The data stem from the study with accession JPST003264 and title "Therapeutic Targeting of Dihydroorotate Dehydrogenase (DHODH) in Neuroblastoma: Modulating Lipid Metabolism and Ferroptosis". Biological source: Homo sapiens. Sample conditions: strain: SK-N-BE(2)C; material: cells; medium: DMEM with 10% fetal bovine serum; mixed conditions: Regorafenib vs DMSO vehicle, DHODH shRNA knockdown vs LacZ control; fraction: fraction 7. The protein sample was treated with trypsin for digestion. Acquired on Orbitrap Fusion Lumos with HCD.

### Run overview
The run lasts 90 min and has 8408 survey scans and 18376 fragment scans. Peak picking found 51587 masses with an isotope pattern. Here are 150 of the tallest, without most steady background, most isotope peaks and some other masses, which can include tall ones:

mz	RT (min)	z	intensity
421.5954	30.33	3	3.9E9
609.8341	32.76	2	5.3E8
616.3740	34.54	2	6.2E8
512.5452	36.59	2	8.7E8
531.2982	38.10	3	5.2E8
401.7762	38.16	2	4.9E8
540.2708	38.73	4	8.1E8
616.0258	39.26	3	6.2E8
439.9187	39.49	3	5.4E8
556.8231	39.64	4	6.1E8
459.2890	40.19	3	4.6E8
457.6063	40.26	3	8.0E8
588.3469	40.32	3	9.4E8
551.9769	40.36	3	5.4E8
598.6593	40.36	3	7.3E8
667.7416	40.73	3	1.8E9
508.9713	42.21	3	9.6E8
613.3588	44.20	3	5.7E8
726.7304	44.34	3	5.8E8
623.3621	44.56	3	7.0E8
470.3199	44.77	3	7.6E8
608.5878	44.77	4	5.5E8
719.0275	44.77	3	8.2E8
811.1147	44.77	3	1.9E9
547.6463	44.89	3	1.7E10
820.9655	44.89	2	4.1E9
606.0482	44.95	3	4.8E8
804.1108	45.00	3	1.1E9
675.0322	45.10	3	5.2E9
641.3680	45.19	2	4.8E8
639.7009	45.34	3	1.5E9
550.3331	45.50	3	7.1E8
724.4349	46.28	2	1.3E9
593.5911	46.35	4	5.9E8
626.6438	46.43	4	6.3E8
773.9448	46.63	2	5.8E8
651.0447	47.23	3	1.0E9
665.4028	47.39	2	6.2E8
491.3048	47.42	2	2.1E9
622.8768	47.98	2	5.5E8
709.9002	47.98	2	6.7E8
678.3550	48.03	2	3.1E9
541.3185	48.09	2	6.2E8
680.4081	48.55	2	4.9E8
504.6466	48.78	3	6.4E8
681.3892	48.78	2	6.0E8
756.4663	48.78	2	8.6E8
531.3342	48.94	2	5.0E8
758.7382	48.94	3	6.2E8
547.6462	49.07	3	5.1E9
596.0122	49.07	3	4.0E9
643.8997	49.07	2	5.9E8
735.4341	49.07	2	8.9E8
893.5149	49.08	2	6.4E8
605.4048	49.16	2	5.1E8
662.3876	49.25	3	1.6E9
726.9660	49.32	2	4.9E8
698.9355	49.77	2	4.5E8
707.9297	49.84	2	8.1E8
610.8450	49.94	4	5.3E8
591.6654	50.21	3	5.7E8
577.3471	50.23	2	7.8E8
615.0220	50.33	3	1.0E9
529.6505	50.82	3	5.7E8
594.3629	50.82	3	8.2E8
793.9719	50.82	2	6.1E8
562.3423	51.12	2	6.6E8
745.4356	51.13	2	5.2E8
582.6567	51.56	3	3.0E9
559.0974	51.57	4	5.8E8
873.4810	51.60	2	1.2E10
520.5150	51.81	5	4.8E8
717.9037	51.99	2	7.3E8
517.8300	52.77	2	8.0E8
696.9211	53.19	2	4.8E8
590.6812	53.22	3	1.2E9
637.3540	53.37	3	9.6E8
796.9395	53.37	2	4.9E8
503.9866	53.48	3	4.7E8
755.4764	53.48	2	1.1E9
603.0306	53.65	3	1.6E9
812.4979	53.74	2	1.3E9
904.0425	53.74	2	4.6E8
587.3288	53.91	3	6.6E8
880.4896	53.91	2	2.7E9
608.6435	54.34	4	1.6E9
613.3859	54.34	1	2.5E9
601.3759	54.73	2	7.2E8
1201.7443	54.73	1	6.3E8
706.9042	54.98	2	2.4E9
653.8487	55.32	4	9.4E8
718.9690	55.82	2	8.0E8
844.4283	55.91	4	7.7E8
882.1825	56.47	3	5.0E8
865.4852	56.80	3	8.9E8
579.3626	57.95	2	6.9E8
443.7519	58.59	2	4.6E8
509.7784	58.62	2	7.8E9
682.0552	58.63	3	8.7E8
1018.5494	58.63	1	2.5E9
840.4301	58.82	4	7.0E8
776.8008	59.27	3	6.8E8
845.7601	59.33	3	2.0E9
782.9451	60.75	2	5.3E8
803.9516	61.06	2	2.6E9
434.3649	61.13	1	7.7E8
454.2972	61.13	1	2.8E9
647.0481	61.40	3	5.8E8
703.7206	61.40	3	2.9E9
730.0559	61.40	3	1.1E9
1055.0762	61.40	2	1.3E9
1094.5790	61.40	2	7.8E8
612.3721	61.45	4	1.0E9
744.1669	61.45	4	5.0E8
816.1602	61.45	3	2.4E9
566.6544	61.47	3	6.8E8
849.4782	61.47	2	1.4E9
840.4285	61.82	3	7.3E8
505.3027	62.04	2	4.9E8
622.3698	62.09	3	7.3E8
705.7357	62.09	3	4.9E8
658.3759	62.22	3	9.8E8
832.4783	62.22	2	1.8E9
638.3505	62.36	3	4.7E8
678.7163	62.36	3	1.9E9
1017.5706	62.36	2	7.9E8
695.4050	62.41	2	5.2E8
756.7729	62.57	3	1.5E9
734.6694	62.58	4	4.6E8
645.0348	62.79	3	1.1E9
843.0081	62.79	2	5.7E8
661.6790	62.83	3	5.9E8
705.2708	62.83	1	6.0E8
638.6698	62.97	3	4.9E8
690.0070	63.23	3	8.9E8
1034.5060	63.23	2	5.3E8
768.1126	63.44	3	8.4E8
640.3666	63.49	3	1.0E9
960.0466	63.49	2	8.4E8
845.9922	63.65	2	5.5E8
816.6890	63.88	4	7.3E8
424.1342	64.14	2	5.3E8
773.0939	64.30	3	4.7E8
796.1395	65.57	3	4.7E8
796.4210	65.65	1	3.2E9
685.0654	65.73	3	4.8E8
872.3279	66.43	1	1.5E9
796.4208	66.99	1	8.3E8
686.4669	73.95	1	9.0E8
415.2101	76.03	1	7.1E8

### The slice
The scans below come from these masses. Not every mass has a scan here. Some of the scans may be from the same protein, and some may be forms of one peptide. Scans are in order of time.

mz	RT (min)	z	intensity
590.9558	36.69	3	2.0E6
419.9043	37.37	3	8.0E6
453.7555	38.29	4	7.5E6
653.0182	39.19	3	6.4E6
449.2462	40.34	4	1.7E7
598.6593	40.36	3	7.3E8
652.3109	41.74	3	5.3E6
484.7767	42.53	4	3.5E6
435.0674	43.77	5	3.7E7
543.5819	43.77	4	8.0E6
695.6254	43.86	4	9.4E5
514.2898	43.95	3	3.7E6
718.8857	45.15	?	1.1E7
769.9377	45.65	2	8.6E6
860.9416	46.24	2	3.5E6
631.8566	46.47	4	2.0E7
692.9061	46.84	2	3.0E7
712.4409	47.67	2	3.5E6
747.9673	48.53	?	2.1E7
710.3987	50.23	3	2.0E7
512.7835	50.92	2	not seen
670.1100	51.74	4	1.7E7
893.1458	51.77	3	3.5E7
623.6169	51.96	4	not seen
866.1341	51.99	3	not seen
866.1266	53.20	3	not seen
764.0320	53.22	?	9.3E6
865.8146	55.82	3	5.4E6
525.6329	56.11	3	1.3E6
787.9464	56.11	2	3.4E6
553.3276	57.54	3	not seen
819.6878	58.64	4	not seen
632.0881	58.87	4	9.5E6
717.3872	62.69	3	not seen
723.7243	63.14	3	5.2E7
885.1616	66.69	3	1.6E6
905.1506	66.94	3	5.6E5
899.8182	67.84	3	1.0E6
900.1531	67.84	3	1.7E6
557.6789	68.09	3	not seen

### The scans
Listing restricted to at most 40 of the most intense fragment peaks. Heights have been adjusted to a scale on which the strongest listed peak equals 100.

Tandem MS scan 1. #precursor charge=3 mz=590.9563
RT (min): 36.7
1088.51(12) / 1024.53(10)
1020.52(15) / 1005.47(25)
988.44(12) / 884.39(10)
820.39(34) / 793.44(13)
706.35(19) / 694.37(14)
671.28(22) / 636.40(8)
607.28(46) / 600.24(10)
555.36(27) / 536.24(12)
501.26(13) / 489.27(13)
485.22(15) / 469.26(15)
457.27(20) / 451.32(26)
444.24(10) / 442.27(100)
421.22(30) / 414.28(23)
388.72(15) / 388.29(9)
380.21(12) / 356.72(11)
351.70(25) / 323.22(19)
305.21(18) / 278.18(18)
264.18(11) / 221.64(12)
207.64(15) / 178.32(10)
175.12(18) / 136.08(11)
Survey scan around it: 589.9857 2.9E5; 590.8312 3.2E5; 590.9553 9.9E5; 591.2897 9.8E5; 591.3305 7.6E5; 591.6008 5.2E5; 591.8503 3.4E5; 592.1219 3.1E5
First choice: [+304.2071]-HIM[+15.9949]GQNVADYM[+15.9949]R - almost certain
Fragment matches: y1 175.12 | y3 485.22 | y4 600.24 | y5 671.28 | y7 884.39 | b1 442.27 | b1++ 221.64 | b2 555.36 | b2++ 278.18 | b3++ 351.70 | b4++ 380.21 | b5++ 444.24 | b6++ 501.26 | y3-CH4SO 421.22 | y4-CH4SO 536.24 | y5-CH4SO 607.28 | y6-CH4SO 706.35 | y7-CH4SO 820.39 | y9-CH4SO 1005.47 | a1 414.28 | Imm-Y 136.08 | intact tag 305.21

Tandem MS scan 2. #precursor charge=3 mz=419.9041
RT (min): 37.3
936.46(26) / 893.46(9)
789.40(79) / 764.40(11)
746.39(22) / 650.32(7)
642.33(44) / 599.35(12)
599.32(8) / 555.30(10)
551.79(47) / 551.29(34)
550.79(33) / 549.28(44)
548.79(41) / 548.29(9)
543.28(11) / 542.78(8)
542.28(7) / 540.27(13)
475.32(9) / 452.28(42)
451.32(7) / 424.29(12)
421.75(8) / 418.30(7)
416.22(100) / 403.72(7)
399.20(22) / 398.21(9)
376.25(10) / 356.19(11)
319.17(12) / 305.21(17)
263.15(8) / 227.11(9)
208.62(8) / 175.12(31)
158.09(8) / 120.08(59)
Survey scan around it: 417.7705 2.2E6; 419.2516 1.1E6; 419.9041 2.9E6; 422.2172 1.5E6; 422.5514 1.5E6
First choice: [+304.2071]-FFSRPSGR - almost certain
Fragment matches: y1 175.12 | y3 319.17 | y4 416.22 | y4++ 208.62 | y7++ 403.72 | b1 452.28 | b2 599.35 | b4++ 421.75 | y1-NH3 158.09 | y4-H2O 398.21 | y4-NH3 399.20 | y5-NH3 555.30 | y6-NH3 642.33 | y7-NH3 789.40 | a1 424.29 | Imm-F 120.08 | intact tag 305.21

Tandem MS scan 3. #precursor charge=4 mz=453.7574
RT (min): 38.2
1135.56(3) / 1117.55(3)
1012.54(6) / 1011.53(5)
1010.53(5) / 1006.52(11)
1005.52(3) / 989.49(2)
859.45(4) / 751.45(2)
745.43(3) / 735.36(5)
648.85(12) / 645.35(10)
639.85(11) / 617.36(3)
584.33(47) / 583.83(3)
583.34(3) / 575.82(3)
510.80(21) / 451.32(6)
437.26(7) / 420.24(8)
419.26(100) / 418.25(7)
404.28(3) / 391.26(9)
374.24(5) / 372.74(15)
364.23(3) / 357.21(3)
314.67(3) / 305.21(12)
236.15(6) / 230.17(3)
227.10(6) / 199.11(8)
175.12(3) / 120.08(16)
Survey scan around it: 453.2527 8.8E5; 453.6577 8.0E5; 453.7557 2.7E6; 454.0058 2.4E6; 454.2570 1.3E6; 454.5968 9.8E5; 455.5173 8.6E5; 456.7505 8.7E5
First choice: [+304.2071]-NPEFFEHRK[+304.2071] - almost certain
Fragment matches: y1 451.32 | y3++ 372.74 | y4++ 437.26 | y5++ 510.80 | y6++ 584.33 | y7++ 648.85 | b1 419.26 | b3 645.35 | y3-NH3++ 364.23 | y6-NH3++ 575.82 | y7-H2O++ 639.85 | a1 391.26 | a3 617.36 | int. PE-CO 199.11 | int. PE 227.10 | Imm-F 120.08 | intact tag 305.21

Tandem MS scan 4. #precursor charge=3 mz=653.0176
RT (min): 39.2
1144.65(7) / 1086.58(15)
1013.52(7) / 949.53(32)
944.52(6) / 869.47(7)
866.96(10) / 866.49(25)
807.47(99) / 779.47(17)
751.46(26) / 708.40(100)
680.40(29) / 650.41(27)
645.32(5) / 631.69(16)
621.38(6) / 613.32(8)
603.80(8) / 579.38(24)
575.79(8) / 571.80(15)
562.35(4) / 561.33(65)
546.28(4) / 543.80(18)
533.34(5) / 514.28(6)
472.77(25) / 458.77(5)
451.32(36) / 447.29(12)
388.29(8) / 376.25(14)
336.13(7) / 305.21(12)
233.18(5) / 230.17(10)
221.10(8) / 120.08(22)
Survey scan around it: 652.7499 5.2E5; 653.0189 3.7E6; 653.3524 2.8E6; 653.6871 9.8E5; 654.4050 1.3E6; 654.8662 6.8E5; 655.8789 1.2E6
First choice: [+304.2071]-AANFVHM[+15.9949]DTAQK[+304.2071] - almost certain
Fragment matches: y1 451.32 | y2 579.38 | y3 650.41 | y4 751.46 | y5 866.49 | y6 1013.52 | y7++ 575.79 | b1 376.25 | b2 447.29 | b3 561.33 | b4 708.40 | b5 807.47 | b6 944.52 | b6++ 472.77 | b7++ 546.28 | b8++ 603.80 | y2-NH3 562.35 | y6-CH4SO 949.53 | y7-CH4SO 1086.58 | y7-CH4SO++ 543.80 | b9-H2O++ 645.32 | a3 533.34 | a4 680.40 | a5 779.47 | p-CH4SO+++ 631.69 | Imm-F 120.08 | intact tag 305.21

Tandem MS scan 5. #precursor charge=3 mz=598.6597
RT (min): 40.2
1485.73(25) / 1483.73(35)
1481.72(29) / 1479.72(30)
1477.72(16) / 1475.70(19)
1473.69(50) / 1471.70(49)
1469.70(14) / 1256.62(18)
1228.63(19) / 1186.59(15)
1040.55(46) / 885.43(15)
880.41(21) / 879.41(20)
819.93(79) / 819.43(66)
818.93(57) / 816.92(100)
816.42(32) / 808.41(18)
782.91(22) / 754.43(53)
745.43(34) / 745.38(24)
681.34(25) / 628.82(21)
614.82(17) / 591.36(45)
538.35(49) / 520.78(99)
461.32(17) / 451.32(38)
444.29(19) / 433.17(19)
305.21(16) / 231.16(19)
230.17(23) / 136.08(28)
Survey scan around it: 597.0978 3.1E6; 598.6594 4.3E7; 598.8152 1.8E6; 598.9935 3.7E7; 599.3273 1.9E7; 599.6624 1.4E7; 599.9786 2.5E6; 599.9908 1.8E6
First choice: [+304.2071]-RFPGYDSESK[+304.2071] - almost certain
Fragment matches: y1 451.32 | y2 538.35 | y4 754.43 | y8 1186.59 | b1 461.32 | b1++ 231.16 | b6 1040.55 | b6++ 520.78 | b8 1256.62 | b8++ 628.82 | b2-NH3 591.36 | b4-NH3 745.43 | a8 1228.63 | int. PGYD 433.17 | Imm-Y 136.08 | intact tag 305.21

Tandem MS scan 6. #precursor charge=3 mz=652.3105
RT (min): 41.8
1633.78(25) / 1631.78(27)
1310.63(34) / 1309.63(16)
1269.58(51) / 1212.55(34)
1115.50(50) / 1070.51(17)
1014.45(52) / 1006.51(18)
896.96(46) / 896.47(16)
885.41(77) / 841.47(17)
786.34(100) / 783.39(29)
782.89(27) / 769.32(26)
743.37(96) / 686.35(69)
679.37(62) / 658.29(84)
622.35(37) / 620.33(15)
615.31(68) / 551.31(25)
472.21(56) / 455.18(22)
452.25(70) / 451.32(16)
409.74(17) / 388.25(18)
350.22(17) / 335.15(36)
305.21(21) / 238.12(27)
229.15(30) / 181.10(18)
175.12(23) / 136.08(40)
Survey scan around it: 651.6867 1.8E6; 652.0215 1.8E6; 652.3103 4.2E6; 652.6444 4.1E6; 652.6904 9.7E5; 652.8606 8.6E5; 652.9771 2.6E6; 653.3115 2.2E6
First choice: [+304.2071]-M[+15.9949]YAGPTEVQWHC[+57.0215]R - almost certain
Fragment matches: y1 175.12 | y2 335.15 | y3 472.21 | y4 658.29 | y5 786.34 | y6 885.41 | y7 1014.45 | y8 1115.50 | y9 1212.55 | y10 1269.58 | b1 452.25 | b2 615.31 | b3 686.35 | b4 743.37 | b7 1070.51 | y3-NH3 455.18 | y5-NH3 769.32 | b2-CH4SO 551.31 | b3-CH4SO 622.35 | b4-CH4SO 679.37 | b7-CH4SO 1006.51 | Imm-Y 136.08 | intact tag 305.21

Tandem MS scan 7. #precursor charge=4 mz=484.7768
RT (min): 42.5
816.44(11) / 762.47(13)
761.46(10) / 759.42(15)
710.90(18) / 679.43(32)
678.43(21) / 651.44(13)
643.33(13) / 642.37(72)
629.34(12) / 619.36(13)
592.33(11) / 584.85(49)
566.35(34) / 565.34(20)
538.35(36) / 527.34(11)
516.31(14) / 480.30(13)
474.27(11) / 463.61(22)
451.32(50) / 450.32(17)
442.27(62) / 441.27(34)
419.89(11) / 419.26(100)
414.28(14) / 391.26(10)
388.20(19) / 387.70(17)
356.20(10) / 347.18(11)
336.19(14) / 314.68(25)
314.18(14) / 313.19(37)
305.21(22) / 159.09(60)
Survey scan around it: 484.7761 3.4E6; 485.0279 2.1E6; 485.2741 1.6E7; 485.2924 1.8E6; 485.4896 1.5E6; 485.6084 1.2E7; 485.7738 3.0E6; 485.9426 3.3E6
First choice: [+304.2071]-NPHN[+0.9840]DRFVLSK[+304.2071] - almost certain
Fragment matches: y1 451.32 | y2 538.35 | y3 651.44 | y6++ 527.34 | y7++ 584.85 | y8++ 642.37 | y9++ 710.90 | y9+++ 474.27 | y10++ 759.42 | b1 419.26 | b2 516.31 | b6+++ 347.18 | b8++ 643.33 | a1 391.26 | intact tag 305.21

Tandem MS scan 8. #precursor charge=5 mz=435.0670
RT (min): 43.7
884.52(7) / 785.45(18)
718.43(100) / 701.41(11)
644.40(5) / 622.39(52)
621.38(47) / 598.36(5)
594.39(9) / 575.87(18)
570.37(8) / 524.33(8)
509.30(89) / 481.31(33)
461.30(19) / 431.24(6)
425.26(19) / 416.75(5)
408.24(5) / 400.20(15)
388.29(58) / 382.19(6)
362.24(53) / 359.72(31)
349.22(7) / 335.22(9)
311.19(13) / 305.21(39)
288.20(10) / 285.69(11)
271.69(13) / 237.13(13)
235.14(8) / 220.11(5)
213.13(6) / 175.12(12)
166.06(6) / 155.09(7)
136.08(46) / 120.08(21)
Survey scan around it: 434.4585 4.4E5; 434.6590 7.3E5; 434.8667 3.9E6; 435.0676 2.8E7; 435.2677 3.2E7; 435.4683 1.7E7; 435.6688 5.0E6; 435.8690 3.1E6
First choice: [+304.2071]-GFIYVHK[+304.2071]PPVHIR - almost certain
Fragment matches: y1 175.12 | y2 288.20 | y3 425.26 | y3++ 213.13 | y4 524.33 | y5 621.38 | y5++ 311.19 | y6 718.43 | y6++ 359.72 | y7++ 575.87 | y8++ 644.40 | b1 362.24 | b2 509.30 | b3 622.39 | b4 785.45 | b5 884.52 | y3-NH3 408.24 | y6-NH3 701.41 | a2 481.31 | a3 594.39 | int. VH 237.13 | int. YVH 400.20 | int. PPVH 431.24 | int. HK[+304.2071] 570.37 | Imm-F 120.08 | Imm-Y 136.08 | intact tag 305.21

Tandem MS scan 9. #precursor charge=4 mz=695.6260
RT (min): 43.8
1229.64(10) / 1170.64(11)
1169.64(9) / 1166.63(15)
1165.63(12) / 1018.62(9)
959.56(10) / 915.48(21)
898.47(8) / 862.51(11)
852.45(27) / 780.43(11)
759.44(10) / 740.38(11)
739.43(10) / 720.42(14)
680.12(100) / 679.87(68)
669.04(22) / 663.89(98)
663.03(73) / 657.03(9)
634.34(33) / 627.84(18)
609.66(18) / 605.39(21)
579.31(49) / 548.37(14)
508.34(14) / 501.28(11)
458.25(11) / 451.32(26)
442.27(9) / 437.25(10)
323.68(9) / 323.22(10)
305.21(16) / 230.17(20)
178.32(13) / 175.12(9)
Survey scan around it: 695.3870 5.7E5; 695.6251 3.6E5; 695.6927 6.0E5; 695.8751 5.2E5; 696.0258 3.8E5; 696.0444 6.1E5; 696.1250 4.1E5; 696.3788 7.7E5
First choice: no reliable match

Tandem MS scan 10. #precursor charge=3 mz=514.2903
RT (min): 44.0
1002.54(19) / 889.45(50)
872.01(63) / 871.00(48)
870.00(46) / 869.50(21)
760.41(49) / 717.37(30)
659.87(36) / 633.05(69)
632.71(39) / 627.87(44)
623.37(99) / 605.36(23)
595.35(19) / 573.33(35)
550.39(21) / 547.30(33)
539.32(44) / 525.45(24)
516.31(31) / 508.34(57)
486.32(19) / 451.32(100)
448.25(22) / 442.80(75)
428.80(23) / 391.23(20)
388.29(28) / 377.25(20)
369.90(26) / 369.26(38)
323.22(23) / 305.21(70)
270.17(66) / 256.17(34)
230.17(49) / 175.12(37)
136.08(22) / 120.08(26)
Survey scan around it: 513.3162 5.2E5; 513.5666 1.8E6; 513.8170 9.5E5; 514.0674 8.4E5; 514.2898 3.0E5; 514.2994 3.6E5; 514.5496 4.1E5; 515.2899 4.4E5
First choice: [+304.2071]-PHLENVVLC[+57.0215]R - almost certain
Fragment matches: y1 175.12 | y4 547.30 | y6 760.41 | y7 889.45 | y8 1002.54 | b2 539.32 | b2++ 270.17 | b4++ 391.23 | b5++ 448.25 | b8-NH3++ 595.35 | intact tag 305.21

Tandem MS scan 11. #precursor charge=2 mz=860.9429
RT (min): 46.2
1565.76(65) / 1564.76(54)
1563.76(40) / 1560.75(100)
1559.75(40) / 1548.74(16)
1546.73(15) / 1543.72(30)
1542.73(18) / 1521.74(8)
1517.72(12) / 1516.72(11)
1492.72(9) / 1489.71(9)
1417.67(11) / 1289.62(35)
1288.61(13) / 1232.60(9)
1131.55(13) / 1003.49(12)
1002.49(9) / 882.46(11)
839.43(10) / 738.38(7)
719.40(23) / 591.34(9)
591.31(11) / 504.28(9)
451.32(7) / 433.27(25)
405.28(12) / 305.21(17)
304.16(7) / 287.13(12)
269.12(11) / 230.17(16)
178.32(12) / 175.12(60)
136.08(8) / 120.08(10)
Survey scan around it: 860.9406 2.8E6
First choice: [+304.2071]-QGTQYTFSSIER - almost certain
Fragment matches: y1 175.12 | y2 304.16 | y4 504.28 | y5 591.31 | y6 738.38 | y7 839.43 | y8 1002.49 | y11 1288.61 | b1 433.27 | b3 591.34 | b4 719.40 | b5 882.46 | y2-NH3 287.13 | a1 405.28 | Imm-F 120.08 | Imm-Y 136.08 | intact tag 305.21

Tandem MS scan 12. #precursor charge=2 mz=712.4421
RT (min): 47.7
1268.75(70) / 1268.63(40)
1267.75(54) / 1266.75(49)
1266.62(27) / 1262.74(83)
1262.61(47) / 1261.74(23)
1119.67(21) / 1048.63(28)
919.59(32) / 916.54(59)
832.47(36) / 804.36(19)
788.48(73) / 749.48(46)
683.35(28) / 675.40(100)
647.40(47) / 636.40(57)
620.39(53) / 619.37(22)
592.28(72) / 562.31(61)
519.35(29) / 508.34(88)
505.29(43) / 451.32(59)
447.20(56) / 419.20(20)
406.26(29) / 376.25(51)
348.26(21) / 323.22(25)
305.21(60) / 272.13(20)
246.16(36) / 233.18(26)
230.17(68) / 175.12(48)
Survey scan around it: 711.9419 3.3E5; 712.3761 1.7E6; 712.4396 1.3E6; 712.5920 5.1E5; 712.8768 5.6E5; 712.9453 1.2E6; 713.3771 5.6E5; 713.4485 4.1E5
First choice: [+304.2071]-AEGLLQGK[+304.2071] - almost certain
Fragment matches: y1 451.32 | y2 508.34 | y3 636.40 | y4 749.48 | y6 919.59 | y7 1048.63 | b1 376.25 | b2 505.29 | b3 562.31 | b4 675.40 | b5 788.48 | b6 916.54 | y3-NH3 619.37 | a1 348.26 | a4 647.40 | intact tag 305.21

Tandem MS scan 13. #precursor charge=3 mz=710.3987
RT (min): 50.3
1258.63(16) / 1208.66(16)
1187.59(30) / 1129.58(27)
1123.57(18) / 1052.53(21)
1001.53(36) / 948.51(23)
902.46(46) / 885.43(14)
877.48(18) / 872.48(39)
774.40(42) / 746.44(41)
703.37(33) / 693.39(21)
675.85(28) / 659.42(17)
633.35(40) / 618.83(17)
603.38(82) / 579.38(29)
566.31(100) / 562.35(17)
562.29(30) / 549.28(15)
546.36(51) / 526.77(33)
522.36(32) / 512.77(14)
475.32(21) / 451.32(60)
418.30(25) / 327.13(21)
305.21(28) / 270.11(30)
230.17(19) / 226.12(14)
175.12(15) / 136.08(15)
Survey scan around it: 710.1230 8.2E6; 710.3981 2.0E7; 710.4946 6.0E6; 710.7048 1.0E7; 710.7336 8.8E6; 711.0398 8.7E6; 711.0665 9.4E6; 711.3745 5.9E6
First choice: [+304.2071]-REFGEEALNSLQK[+304.2071] - almost certain
Fragment matches: y1 451.32 | y2 579.38 | b6 1052.53 | b6++ 526.77 | b7 1123.57 | b7++ 562.29 | b8++ 618.83 | b9++ 675.85 | y2-NH3 562.35 | intact tag 305.21
Probable second peptide in the scan: [+304.2071]-LGAGPGDAGEVQAHPFFR [z=3] - y1 175.12 | b2 475.32 | b3 546.36 | y4 566.31 | b4 603.38 | y5 703.37 | y6 774.40 | b7 872.48 | y7 902.46 | y8 1001.53 | b10 1129.58 | y10 1187.59 | y11 1258.63

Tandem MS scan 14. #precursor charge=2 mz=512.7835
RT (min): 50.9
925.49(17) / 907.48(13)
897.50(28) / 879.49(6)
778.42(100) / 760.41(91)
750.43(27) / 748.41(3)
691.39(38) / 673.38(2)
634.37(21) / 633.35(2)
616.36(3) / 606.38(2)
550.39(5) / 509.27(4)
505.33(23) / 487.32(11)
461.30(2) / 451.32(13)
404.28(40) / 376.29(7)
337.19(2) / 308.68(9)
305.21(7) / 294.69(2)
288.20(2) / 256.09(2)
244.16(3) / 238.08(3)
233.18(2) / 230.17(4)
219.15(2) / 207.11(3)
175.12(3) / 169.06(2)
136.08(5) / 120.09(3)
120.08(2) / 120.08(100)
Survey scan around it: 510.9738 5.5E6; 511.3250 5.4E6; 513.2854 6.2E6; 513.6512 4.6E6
First choice: unidentified

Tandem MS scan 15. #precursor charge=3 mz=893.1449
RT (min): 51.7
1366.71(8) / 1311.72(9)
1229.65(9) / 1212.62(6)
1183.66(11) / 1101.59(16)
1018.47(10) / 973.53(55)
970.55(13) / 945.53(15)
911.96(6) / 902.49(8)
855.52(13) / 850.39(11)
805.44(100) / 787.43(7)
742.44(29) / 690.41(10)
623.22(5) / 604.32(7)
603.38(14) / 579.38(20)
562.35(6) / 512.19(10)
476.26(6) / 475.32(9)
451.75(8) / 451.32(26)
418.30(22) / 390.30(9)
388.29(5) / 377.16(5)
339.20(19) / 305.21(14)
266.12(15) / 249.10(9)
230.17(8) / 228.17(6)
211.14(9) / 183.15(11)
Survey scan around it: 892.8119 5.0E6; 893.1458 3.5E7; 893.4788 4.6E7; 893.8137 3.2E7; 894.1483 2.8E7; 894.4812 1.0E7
First choice: [+304.2071]-LGQSDPAPLQHQMDIYQK[+304.2071] - almost certain
Fragment matches: y1 451.32 | y2 579.38 | y3 742.44 | y4 855.52 | y5 970.55 | y6 1101.59 | y7 1229.65 | y8 1366.71 | b1 418.30 | b2 475.32 | b3 603.38 | b4 690.41 | b5 805.44 | b6 902.49 | b7 973.53 | b9 1183.66 | b10 1311.72 | b14++ 911.96 | y2-NH3 562.35 | y7-NH3 1212.62 | b5-H2O 787.43 | a1 390.30 | a7 945.53 | int. PL-CO 183.15 | int. PL 211.14 | int. QH 266.12 | int. PLQ 339.20 | int. PLQH 476.26 | int. HQMD 512.19 | int. PLQHQ 604.32 | intact tag 305.21

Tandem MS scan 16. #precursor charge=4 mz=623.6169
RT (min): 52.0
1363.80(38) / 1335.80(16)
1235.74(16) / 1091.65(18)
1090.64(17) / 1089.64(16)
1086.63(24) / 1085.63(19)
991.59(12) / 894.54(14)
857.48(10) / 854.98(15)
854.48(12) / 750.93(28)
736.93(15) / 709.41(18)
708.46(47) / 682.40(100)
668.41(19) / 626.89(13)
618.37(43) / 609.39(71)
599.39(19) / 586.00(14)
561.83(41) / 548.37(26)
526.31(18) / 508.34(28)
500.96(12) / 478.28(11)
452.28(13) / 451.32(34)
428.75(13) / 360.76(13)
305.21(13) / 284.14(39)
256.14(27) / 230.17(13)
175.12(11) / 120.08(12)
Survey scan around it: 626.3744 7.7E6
First choice: [+304.2071]-RLTTFQALQHPWVTGK[+304.2071] - almost certain
Fragment matches: y1 451.32 | y2 508.34 | y3 609.39 | y4 708.46 | y5 894.54 | y6 991.59 | b6++ 526.31 | b7++ 561.83 | b8 1235.74 | b8++ 618.37 | b9 1363.80 | b9++ 682.40 | b10++ 750.93 | b10+++ 500.96 | a9 1335.80 | int. PW-CO 256.14 | int. PW 284.14 | Imm-F 120.08 | intact tag 305.21

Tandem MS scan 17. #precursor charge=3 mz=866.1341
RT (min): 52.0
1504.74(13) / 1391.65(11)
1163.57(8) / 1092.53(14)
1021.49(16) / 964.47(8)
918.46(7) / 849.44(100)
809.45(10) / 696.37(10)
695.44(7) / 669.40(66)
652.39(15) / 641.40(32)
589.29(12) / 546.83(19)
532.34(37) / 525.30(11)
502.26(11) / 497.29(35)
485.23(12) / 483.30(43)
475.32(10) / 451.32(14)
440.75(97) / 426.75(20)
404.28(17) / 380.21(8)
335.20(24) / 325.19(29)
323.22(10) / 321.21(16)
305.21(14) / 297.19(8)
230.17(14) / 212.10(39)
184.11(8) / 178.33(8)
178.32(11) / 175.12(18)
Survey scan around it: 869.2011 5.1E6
First choice: [+304.2071]-VAGHPNIVINNAAGN[+0.9840]FISPTER - highly likely
Fragment matches: y1 175.12 | y4 502.26 | y5 589.29 | y7 849.44 | y8 964.47 | y9 1021.49 | y10 1092.53 | y11 1163.57 | y13 1391.65 | y14 1504.74 | b1 404.28 | b2 475.32 | b3 532.34 | b4 669.40 | b4++ 335.20 | b6++ 440.75 | b7++ 497.29 | b8++ 546.83 | y4-NH3 485.23 | a4 641.40 | int. PN-CO 184.11 | int. PN 212.10 | int. PNI 325.19 | intact tag 305.21

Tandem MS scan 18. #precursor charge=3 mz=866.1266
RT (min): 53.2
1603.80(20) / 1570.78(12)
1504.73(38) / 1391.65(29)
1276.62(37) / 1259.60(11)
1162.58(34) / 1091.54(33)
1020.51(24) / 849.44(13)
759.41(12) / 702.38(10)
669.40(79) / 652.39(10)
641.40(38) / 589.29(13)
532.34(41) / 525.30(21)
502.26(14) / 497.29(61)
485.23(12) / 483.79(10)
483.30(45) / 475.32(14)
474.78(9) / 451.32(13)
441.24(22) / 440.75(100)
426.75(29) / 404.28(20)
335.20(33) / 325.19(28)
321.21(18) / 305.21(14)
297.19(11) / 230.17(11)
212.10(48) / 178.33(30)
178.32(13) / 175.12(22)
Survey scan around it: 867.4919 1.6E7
Same precursor as scan 17. A modification may sit on another residue here, which would move the fragments between the two sites. The peaks in common include that scan's b6++, b7++, y1, y4, y5, y7, y13 and y14.
First choice: [+304.2071]-VAGHPNIVIN[+0.9840]NAAGNFISPTER - almost certain
Fragment matches: y1 175.12 | y4 502.26 | y5 589.29 | y6 702.38 | y7 849.44 | y9 1020.51 | y10 1091.54 | y11 1162.58 | y12 1276.62 | y13 1391.65 | y14 1504.73 | y15 1603.80 | b1 404.28 | b2 475.32 | b3 532.34 | b4 669.40 | b4++ 335.20 | b6++ 440.75 | b7++ 497.29 | y4-NH3 485.23 | y12-NH3 1259.60 | a4 641.40 | int. PN 212.10 | int. PNI 325.19 | intact tag 305.21

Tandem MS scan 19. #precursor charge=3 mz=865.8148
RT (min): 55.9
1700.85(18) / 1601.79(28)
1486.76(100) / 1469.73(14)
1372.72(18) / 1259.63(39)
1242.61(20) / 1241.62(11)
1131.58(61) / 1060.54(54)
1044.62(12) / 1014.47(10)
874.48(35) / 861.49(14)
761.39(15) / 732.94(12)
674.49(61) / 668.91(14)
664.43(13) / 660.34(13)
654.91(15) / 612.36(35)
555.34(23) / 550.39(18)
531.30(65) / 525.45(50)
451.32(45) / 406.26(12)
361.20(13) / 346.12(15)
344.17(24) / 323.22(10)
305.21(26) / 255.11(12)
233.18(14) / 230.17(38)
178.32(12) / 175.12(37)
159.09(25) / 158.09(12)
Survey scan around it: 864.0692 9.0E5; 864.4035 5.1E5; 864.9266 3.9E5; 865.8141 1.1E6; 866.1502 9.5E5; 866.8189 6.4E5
First choice: [+304.2071]-TGK[+304.2071]VDNIQAGELTEGIWR - almost certain
Fragment matches: y1 175.12 | y2 361.20 | y4 531.30 | y5 660.34 | y6 761.39 | y7 874.48 | y9 1060.54 | y10 1131.58 | y11 1259.63 | y12 1372.72 | y13 1486.76 | y14 1601.79 | y15 1700.85 | b1 406.26 | b5++ 555.34 | b6++ 612.36 | b7++ 668.91 | b8++ 732.94 | b11++ 861.49 | y1-NH3 158.09 | y2-NH3 344.17 | y11-H2O 1241.62 | y11-NH3 1242.61 | y13-NH3 1469.73 | Imm-W 159.09 | intact tag 305.21

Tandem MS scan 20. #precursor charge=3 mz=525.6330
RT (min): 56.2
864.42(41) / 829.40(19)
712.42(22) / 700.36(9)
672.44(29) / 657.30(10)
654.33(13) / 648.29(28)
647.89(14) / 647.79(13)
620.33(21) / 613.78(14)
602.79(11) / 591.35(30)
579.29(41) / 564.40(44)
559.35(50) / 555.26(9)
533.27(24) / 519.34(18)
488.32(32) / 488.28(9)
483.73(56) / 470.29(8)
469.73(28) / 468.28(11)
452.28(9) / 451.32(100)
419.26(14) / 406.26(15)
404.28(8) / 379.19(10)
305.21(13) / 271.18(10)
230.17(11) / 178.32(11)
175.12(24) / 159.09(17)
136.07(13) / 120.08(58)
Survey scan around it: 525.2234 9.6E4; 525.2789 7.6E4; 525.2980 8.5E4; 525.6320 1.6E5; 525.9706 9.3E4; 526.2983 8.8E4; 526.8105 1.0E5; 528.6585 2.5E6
First choice: [+304.2071]-NC[+57.0215]IGDFLK[+304.2071] - almost certain
Fragment matches: y1 451.32 | y2 564.40 | b1 419.26 | b2 579.29 | b5 864.42 | Imm-F 120.08 | intact tag 305.21

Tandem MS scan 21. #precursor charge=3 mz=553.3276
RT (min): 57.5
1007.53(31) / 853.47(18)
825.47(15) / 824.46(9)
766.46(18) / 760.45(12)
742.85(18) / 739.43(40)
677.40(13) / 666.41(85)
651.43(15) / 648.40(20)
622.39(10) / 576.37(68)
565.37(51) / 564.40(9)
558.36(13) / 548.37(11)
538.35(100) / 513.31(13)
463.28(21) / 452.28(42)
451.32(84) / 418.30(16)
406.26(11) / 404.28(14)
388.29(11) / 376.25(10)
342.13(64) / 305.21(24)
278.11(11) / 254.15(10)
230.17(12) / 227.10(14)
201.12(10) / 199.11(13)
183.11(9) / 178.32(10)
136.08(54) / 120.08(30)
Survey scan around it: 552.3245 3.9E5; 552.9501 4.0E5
First choice: [+304.2071]-FITPEDLSK[+304.2071] - almost certain
Fragment matches: y1 451.32 | y2 538.35 | y3 651.43 | y4 766.46 | b1 452.28 | b2 565.37 | b3 666.41 | b6 1007.53 | b3-H2O 648.40 | int. LS-H2O 183.11 | int. TP 199.11 | int. LS 201.12 | int. PE 227.10 | int. PED 342.13 | Imm-F 120.08 | intact tag 305.21

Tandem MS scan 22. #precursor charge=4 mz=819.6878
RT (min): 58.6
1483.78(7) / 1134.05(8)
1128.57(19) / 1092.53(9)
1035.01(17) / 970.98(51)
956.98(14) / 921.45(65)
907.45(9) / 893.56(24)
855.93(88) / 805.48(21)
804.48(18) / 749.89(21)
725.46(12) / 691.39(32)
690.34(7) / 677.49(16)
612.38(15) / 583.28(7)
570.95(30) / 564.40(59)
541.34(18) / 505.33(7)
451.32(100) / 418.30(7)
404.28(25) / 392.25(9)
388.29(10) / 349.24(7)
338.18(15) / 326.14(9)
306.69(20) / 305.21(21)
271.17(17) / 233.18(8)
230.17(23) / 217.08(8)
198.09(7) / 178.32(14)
First choice: [+304.2071]-VHAIQC[+57.0215]DVRDPDMVQNTVSELIK[+304.2071] - almost certain
Fragment matches: y1 451.32 | y2 564.40 | y3 677.49 | y5 893.56 | b1 404.28 | b2 541.34 | b2++ 271.17 | b3 612.38 | b3++ 306.69 | b4 725.46 | b7 1128.57 | b10++ 749.89 | b12++ 855.93 | b12+++ 570.95 | b13++ 921.45 | b14++ 970.98 | b15++ 1035.01 | b15+++ 690.34 | b17-NH3++ 1134.05 | int. SE 217.08 | intact tag 305.21

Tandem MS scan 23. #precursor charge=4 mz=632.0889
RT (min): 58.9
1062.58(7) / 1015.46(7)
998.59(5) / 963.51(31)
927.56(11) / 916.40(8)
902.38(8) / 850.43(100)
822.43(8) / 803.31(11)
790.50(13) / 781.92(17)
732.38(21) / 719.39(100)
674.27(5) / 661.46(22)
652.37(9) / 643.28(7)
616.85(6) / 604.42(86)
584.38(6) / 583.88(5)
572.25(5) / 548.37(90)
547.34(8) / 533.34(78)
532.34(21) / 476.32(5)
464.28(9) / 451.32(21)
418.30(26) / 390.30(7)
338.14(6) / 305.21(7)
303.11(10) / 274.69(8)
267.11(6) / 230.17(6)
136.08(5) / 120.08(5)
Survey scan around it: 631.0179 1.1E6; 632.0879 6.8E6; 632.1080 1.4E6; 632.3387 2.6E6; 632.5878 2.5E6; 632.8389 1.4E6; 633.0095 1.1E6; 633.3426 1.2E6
First choice: [+304.2071]-IEGDMIVC[+57.0215]AAYAHELPK[+304.2071] - almost certain
Fragment matches: y1 451.32 | y2 548.37 | y2++ 274.69 | y3 661.46 | y4 790.50 | y5 927.56 | y5++ 464.28 | y6 998.59 | y8++ 616.85 | y9++ 652.37 | y10++ 732.38 | y11++ 781.92 | b1 418.30 | b2 547.34 | b4 719.39 | b5 850.43 | b6 963.51 | b7 1062.58 | a1 390.30 | a5 822.43 | int. HE 267.11 | int. C[+57.0215]AA 303.11 | int. AHE 338.14 | Imm-Y 136.08 | intact tag 305.21

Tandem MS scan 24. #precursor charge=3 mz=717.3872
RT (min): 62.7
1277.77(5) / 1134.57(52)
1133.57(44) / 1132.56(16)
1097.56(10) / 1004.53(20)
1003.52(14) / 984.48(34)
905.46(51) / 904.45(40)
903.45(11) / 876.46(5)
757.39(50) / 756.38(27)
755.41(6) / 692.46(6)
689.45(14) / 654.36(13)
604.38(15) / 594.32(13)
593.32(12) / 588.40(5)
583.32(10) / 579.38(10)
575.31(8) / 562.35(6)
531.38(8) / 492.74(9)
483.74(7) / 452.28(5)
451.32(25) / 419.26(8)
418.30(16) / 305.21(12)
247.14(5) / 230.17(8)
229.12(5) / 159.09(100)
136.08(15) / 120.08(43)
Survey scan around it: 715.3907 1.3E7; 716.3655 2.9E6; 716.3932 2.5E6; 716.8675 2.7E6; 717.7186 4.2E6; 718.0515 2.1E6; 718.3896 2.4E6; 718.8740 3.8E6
First choice: [+304.2071]-FMATNDLMTELQK[+304.2071] - almost certain
Fragment matches: y1 451.32 | y2 579.38 | y3 692.46 | b1 452.28 | b2 583.32 | b3 654.36 | b4 755.41 | b6 984.48 | b7 1097.56 | y2-NH3 562.35 | Imm-F 120.08 | intact tag 305.21

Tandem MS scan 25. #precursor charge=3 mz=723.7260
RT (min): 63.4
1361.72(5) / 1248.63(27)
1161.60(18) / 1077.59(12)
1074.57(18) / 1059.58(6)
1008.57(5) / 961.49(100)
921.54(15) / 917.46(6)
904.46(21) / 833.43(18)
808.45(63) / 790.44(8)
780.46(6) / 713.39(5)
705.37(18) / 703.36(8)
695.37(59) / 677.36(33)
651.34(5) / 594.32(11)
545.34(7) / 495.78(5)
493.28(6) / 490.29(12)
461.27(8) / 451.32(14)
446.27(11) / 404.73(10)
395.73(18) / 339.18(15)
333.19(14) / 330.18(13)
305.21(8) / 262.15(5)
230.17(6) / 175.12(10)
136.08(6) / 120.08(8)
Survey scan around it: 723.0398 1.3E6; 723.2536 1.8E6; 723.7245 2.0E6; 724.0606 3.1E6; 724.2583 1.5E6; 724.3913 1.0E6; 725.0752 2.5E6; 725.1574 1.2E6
First choice: [+304.2071]-GMTTLLSSLGAQC[+57.0215]VIASR - almost certain
Fragment matches: y1 175.12 | y2 262.15 | y3 333.19 | y4 446.27 | y5 545.34 | y6 705.37 | y7 833.43 | y8 904.46 | y9 961.49 | y10 1074.57 | y11 1161.60 | y12 1248.63 | y13 1361.72 | b2 493.28 | b3 594.32 | b4 695.37 | b5 808.45 | b6 921.54 | b7 1008.57 | b4-H2O 677.36 | b5-H2O 790.44 | b8-H2O 1077.59 | a5 780.46 | intact tag 305.21

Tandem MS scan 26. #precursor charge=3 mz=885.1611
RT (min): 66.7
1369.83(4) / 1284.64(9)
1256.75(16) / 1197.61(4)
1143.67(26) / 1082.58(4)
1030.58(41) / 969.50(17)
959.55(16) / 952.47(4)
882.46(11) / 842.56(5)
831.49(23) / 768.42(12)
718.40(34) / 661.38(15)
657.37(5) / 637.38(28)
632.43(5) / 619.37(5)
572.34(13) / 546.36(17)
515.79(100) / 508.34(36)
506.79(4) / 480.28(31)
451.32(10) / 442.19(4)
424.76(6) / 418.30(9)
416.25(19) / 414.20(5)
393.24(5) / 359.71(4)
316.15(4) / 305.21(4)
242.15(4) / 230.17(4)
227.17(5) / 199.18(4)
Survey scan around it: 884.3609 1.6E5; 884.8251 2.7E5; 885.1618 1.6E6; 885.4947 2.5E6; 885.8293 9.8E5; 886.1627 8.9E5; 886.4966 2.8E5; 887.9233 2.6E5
First choice: [+304.2071]-LQN[+0.9840]GLQALLISDLSNMEGK[+304.2071] - almost certain
Fragment matches: y1 451.32 | y2 508.34 | y3 637.38 | y4 768.42 | y5 882.46 | y6 969.50 | y7 1082.58 | y8 1197.61 | y9 1284.64 | b1 418.30 | b2 546.36 | b3 661.38 | b4 718.40 | b5 831.49 | b6 959.55 | b7 1030.58 | b8 1143.67 | b9 1256.75 | b10 1369.83 | y3-H2O 619.37 | y6-NH3 952.47 | int. LL-CO 199.18 | int. LL 227.17 | int. LQ 242.15 | int. ISD 316.15 | int. QN[+0.9840]GL 414.20 | intact tag 305.21

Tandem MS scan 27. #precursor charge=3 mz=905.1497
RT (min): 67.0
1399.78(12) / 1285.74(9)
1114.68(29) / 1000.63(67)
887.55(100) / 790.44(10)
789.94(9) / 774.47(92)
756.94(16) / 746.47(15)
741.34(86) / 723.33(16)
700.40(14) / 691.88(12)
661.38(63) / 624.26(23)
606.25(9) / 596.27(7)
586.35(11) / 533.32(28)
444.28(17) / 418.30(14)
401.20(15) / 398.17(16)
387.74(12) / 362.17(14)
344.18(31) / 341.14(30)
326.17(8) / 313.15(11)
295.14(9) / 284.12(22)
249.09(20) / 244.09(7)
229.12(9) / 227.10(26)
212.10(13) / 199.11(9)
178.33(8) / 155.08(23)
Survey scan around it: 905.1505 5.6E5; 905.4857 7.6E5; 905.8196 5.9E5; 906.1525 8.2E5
First choice: [+304.2071]-LDQILLNGNNITM[+15.9949]LVPGGEGPEV - almost certain
Fragment matches: y3 344.18 | y4 401.20 | y8 741.34 | b1 418.30 | b2 533.32 | b3 661.38 | b4 774.47 | b5 887.55 | b6 1000.63 | b7 1114.68 | b9 1285.74 | b10 1399.78 | y2-H2O 229.12 | y3-H2O 326.17 | y8-H2O 723.33 | a4 746.47 | int. PG 155.08 | int. PE-CO 199.11 | int. PGG 212.10 | int. PE 227.10 | int. DQ 244.09 | int. TM[+15.9949] 249.09 | int. EGP 284.12 | int. PGGE 341.14 | int. ITM[+15.9949] 362.17 | int. PGGEG 398.17

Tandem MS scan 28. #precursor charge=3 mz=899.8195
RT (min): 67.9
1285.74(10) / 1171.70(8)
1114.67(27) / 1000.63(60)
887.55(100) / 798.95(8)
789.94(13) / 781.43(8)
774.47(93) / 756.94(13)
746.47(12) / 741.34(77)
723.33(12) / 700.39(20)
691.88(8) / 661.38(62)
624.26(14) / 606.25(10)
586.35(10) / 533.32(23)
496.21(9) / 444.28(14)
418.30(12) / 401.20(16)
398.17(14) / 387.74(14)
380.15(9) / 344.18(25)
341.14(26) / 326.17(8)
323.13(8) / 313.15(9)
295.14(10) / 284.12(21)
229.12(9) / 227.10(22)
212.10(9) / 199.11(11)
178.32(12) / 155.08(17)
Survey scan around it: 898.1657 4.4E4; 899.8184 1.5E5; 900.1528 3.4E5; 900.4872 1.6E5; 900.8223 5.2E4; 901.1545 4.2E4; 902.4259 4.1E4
Compared with scan 27, this peptide measures about 15.99 Da lighter. Recurring here: that scan's b4, b5, b6, b7, b9, y3, y4 and y8.
First choice: [+304.2071]-LDQILLNGNNITMLVPGGEGPEV - almost certain
Fragment matches: y3 344.18 | y4 401.20 | y8 741.34 | b1 418.30 | b2 533.32 | b3 661.38 | b4 774.47 | b5 887.55 | b6 1000.63 | b7 1114.67 | b8 1171.70 | b9 1285.74 | y2-H2O 229.12 | y3-H2O 326.17 | y8-H2O 723.33 | a4 746.47 | int. PG 155.08 | int. PE-CO 199.11 | int. PGG 212.10 | int. PE 227.10 | int. EGP 284.12 | int. PGGE 341.14 | int. PGGEG 398.17

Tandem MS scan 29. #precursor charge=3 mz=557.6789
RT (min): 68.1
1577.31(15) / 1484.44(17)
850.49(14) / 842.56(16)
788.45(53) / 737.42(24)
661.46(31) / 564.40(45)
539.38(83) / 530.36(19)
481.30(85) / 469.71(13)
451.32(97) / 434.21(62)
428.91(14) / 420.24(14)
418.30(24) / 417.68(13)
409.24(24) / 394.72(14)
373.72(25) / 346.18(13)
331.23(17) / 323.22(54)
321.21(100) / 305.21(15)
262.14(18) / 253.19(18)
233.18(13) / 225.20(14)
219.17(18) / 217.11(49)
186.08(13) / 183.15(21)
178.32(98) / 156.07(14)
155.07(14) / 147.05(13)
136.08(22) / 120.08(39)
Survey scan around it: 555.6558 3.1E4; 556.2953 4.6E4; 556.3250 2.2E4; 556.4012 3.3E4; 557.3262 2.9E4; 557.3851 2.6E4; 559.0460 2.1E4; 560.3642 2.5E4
First choice: unknown

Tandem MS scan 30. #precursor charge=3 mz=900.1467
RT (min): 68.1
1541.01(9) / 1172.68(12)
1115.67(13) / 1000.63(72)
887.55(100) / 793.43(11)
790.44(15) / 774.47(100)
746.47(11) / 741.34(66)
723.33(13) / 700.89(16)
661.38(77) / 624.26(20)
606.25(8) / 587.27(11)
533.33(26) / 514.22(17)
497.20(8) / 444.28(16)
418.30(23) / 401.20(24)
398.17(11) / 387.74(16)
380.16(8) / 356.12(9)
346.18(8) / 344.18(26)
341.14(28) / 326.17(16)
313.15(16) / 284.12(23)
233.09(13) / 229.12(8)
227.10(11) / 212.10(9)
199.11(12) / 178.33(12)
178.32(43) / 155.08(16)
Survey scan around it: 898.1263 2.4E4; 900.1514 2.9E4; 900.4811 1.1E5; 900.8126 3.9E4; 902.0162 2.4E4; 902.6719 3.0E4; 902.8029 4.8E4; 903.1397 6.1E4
Against scan 28, the neutral mass is about 0.98 Da heavier. The peaks in common include scan 28's b2, b3, b4, b5, b6, y3, y4 and y8. Shifted by that mass: that scan's b7 to 1115.67, b8 to 1172.68.
First choice: [+304.2071]-LDQILLN[+0.9840]GNNITMLVPGGEGPEV - almost certain
Fragment matches: y3 344.18 | y4 401.20 | y6 587.27 | y8 741.34 | b1 418.30 | b2 533.33 | b3 661.38 | b4 774.47 | b5 887.55 | b6 1000.63 | b7 1115.67 | b8 1172.68 | y2-H2O 229.12 | y3-H2O 326.17 | y8-H2O 723.33 | a4 746.47 | int. PG 155.08 | int. PE-CO 199.11 | int. PGG 212.10 | int. PE 227.10 | int. TM 233.09 | int. EGP 284.12 | int. PGGE 341.14 | int. ITM 346.18 | int. PGGEG 398.17

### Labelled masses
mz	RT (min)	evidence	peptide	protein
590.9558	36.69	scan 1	[+304.2071]-HIM[+15.9949]GQNVADYM[+15.9949]R	RPL5
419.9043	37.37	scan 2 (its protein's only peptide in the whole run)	[+304.2071]-FFSRPSGR	RRP12 (rests on one peptide)
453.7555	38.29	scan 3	[+304.2071]-NPEFFEHRK[+304.2071]	PAPSS1
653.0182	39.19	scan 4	[+304.2071]-AANFVHM[+15.9949]DTAQK[+304.2071]	CAMK4
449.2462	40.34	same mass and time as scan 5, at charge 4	[+304.2071]-RFPGYDSESK[+304.2071]	RPL5
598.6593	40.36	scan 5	[+304.2071]-RFPGYDSESK[+304.2071]	RPL5
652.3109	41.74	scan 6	[+304.2071]-M[+15.9949]YAGPTEVQWHC[+57.0215]R	PAPSS1
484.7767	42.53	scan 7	[+304.2071]-NPHN[+0.9840]DRFVLSK[+304.2071]	TKT
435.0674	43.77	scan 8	[+304.2071]-GFIYVHK[+304.2071]PPVHIR	SSRP1
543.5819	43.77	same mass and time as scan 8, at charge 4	[+304.2071]-GFIYVHK[+304.2071]PPVHIR	SSRP1
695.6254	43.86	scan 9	unassigned	-
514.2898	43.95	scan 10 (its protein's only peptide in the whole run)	[+304.2071]-PHLENVVLC[+57.0215]R	ORC5 (rests on one peptide)
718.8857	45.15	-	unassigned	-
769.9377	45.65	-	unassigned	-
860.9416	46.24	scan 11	[+304.2071]-QGTQYTFSSIER	SSRP1
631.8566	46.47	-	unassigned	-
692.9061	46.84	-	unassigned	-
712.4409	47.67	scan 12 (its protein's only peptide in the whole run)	[+304.2071]-AEGLLQGK[+304.2071]	PARP2 (rests on one peptide)
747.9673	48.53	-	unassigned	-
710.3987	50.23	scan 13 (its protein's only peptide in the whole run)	[+304.2071]-REFGEEALNSLQK[+304.2071]	NUDT9 (rests on one peptide)
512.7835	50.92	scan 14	unassigned	-
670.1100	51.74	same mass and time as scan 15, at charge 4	[+304.2071]-LGQSDPAPLQHQMDIYQK[+304.2071]	TKT
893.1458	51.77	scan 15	[+304.2071]-LGQSDPAPLQHQMDIYQK[+304.2071]	TKT
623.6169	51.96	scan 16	[+304.2071]-RLTTFQALQHPWVTGK[+304.2071]	CAMK4
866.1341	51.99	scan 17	[+304.2071]-VAGHPNIVINNAAGN[+0.9840]FISPTER	DECR1
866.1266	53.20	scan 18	[+304.2071]-VAGHPNIVIN[+0.9840]NAAGNFISPTER	DECR1
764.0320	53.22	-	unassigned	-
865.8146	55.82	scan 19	[+304.2071]-TGK[+304.2071]VDNIQAGELTEGIWR	SSRP1
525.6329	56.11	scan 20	[+304.2071]-NC[+57.0215]IGDFLK[+304.2071]	CAND1
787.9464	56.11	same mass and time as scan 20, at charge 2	[+304.2071]-NC[+57.0215]IGDFLK[+304.2071]	CAND1
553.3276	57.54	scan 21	[+304.2071]-FITPEDLSK[+304.2071]	HSPA4L
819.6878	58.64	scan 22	[+304.2071]-VHAIQC[+57.0215]DVRDPDMVQNTVSELIK[+304.2071]	DECR1
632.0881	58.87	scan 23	[+304.2071]-IEGDMIVC[+57.0215]AAYAHELPK[+304.2071]	RPL5
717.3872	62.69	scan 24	[+304.2071]-FMATNDLMTELQK[+304.2071]	CAND1
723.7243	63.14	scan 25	[+304.2071]-GMTTLLSSLGAQC[+57.0215]VIASR	DECR1
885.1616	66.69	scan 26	[+304.2071]-LQN[+0.9840]GLQALLISDLSNMEGK[+304.2071]	NRDC
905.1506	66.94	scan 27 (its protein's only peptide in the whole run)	[+304.2071]-LDQILLNGNNITM[+15.9949]LVPGGEGPEV	LSM5 (rests on one peptide)
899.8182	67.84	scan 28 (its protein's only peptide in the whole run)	[+304.2071]-LDQILLNGNNITMLVPGGEGPEV	LSM5 (rests on one peptide)
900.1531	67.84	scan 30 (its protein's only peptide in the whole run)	[+304.2071]-LDQILLN[+0.9840]GNNITMLVPGGEGPEV	LSM5 (rests on one peptide)
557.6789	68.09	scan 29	unassigned	-

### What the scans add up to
- Scans 1, 5 and 23: 3 peptides of Large ribosomal subunit protein uL18 (RPL5, P46777). These scans cover residues 69-85, 179-188 and 198-209 of its 297 residues.
- Scans 3 and 6: 2 peptides of Bifunctional 3'-phosphoadenosine 5'-phosphosulfate synthase 1 (PAPSS1, O43252). These scans cover residues 340-348 and 496-508 of its 624 residues.
- Scans 4 and 16: 2 peptides of Calcium/calmodulin-dependent protein kinase type IV (CAMK4, Q16566). These scans cover residues 288-315 of its 473 residues.
- Scans 7 and 15: 2 peptides of Transketolase (TKT, P29401). These scans cover residues 65-75 and 187-204 of its 623 residues.
- Scans 8, 11 and 19: 3 peptides of FACT complex subunit SSRP1 (SSRP1, Q08945). These scans cover residues 37-54, 358-370 and 397-408 of its 709 residues.
- Scans 17, 18, 22 and 25: 3 peptides of 2,4-dienoyl-CoA reductase [(3E)-enoyl-CoA-producing], mitochondrial (DECR1, Q16698). These scans cover residues 74-91 and 111-155 of its 335 residues.
- Scans 20 and 24: 2 peptides of Cullin-associated NEDD8-dissociated protein 1 (CAND1, Q86VP6). These scans cover residues 24-36 and 1006-1013 of its 1230 residues.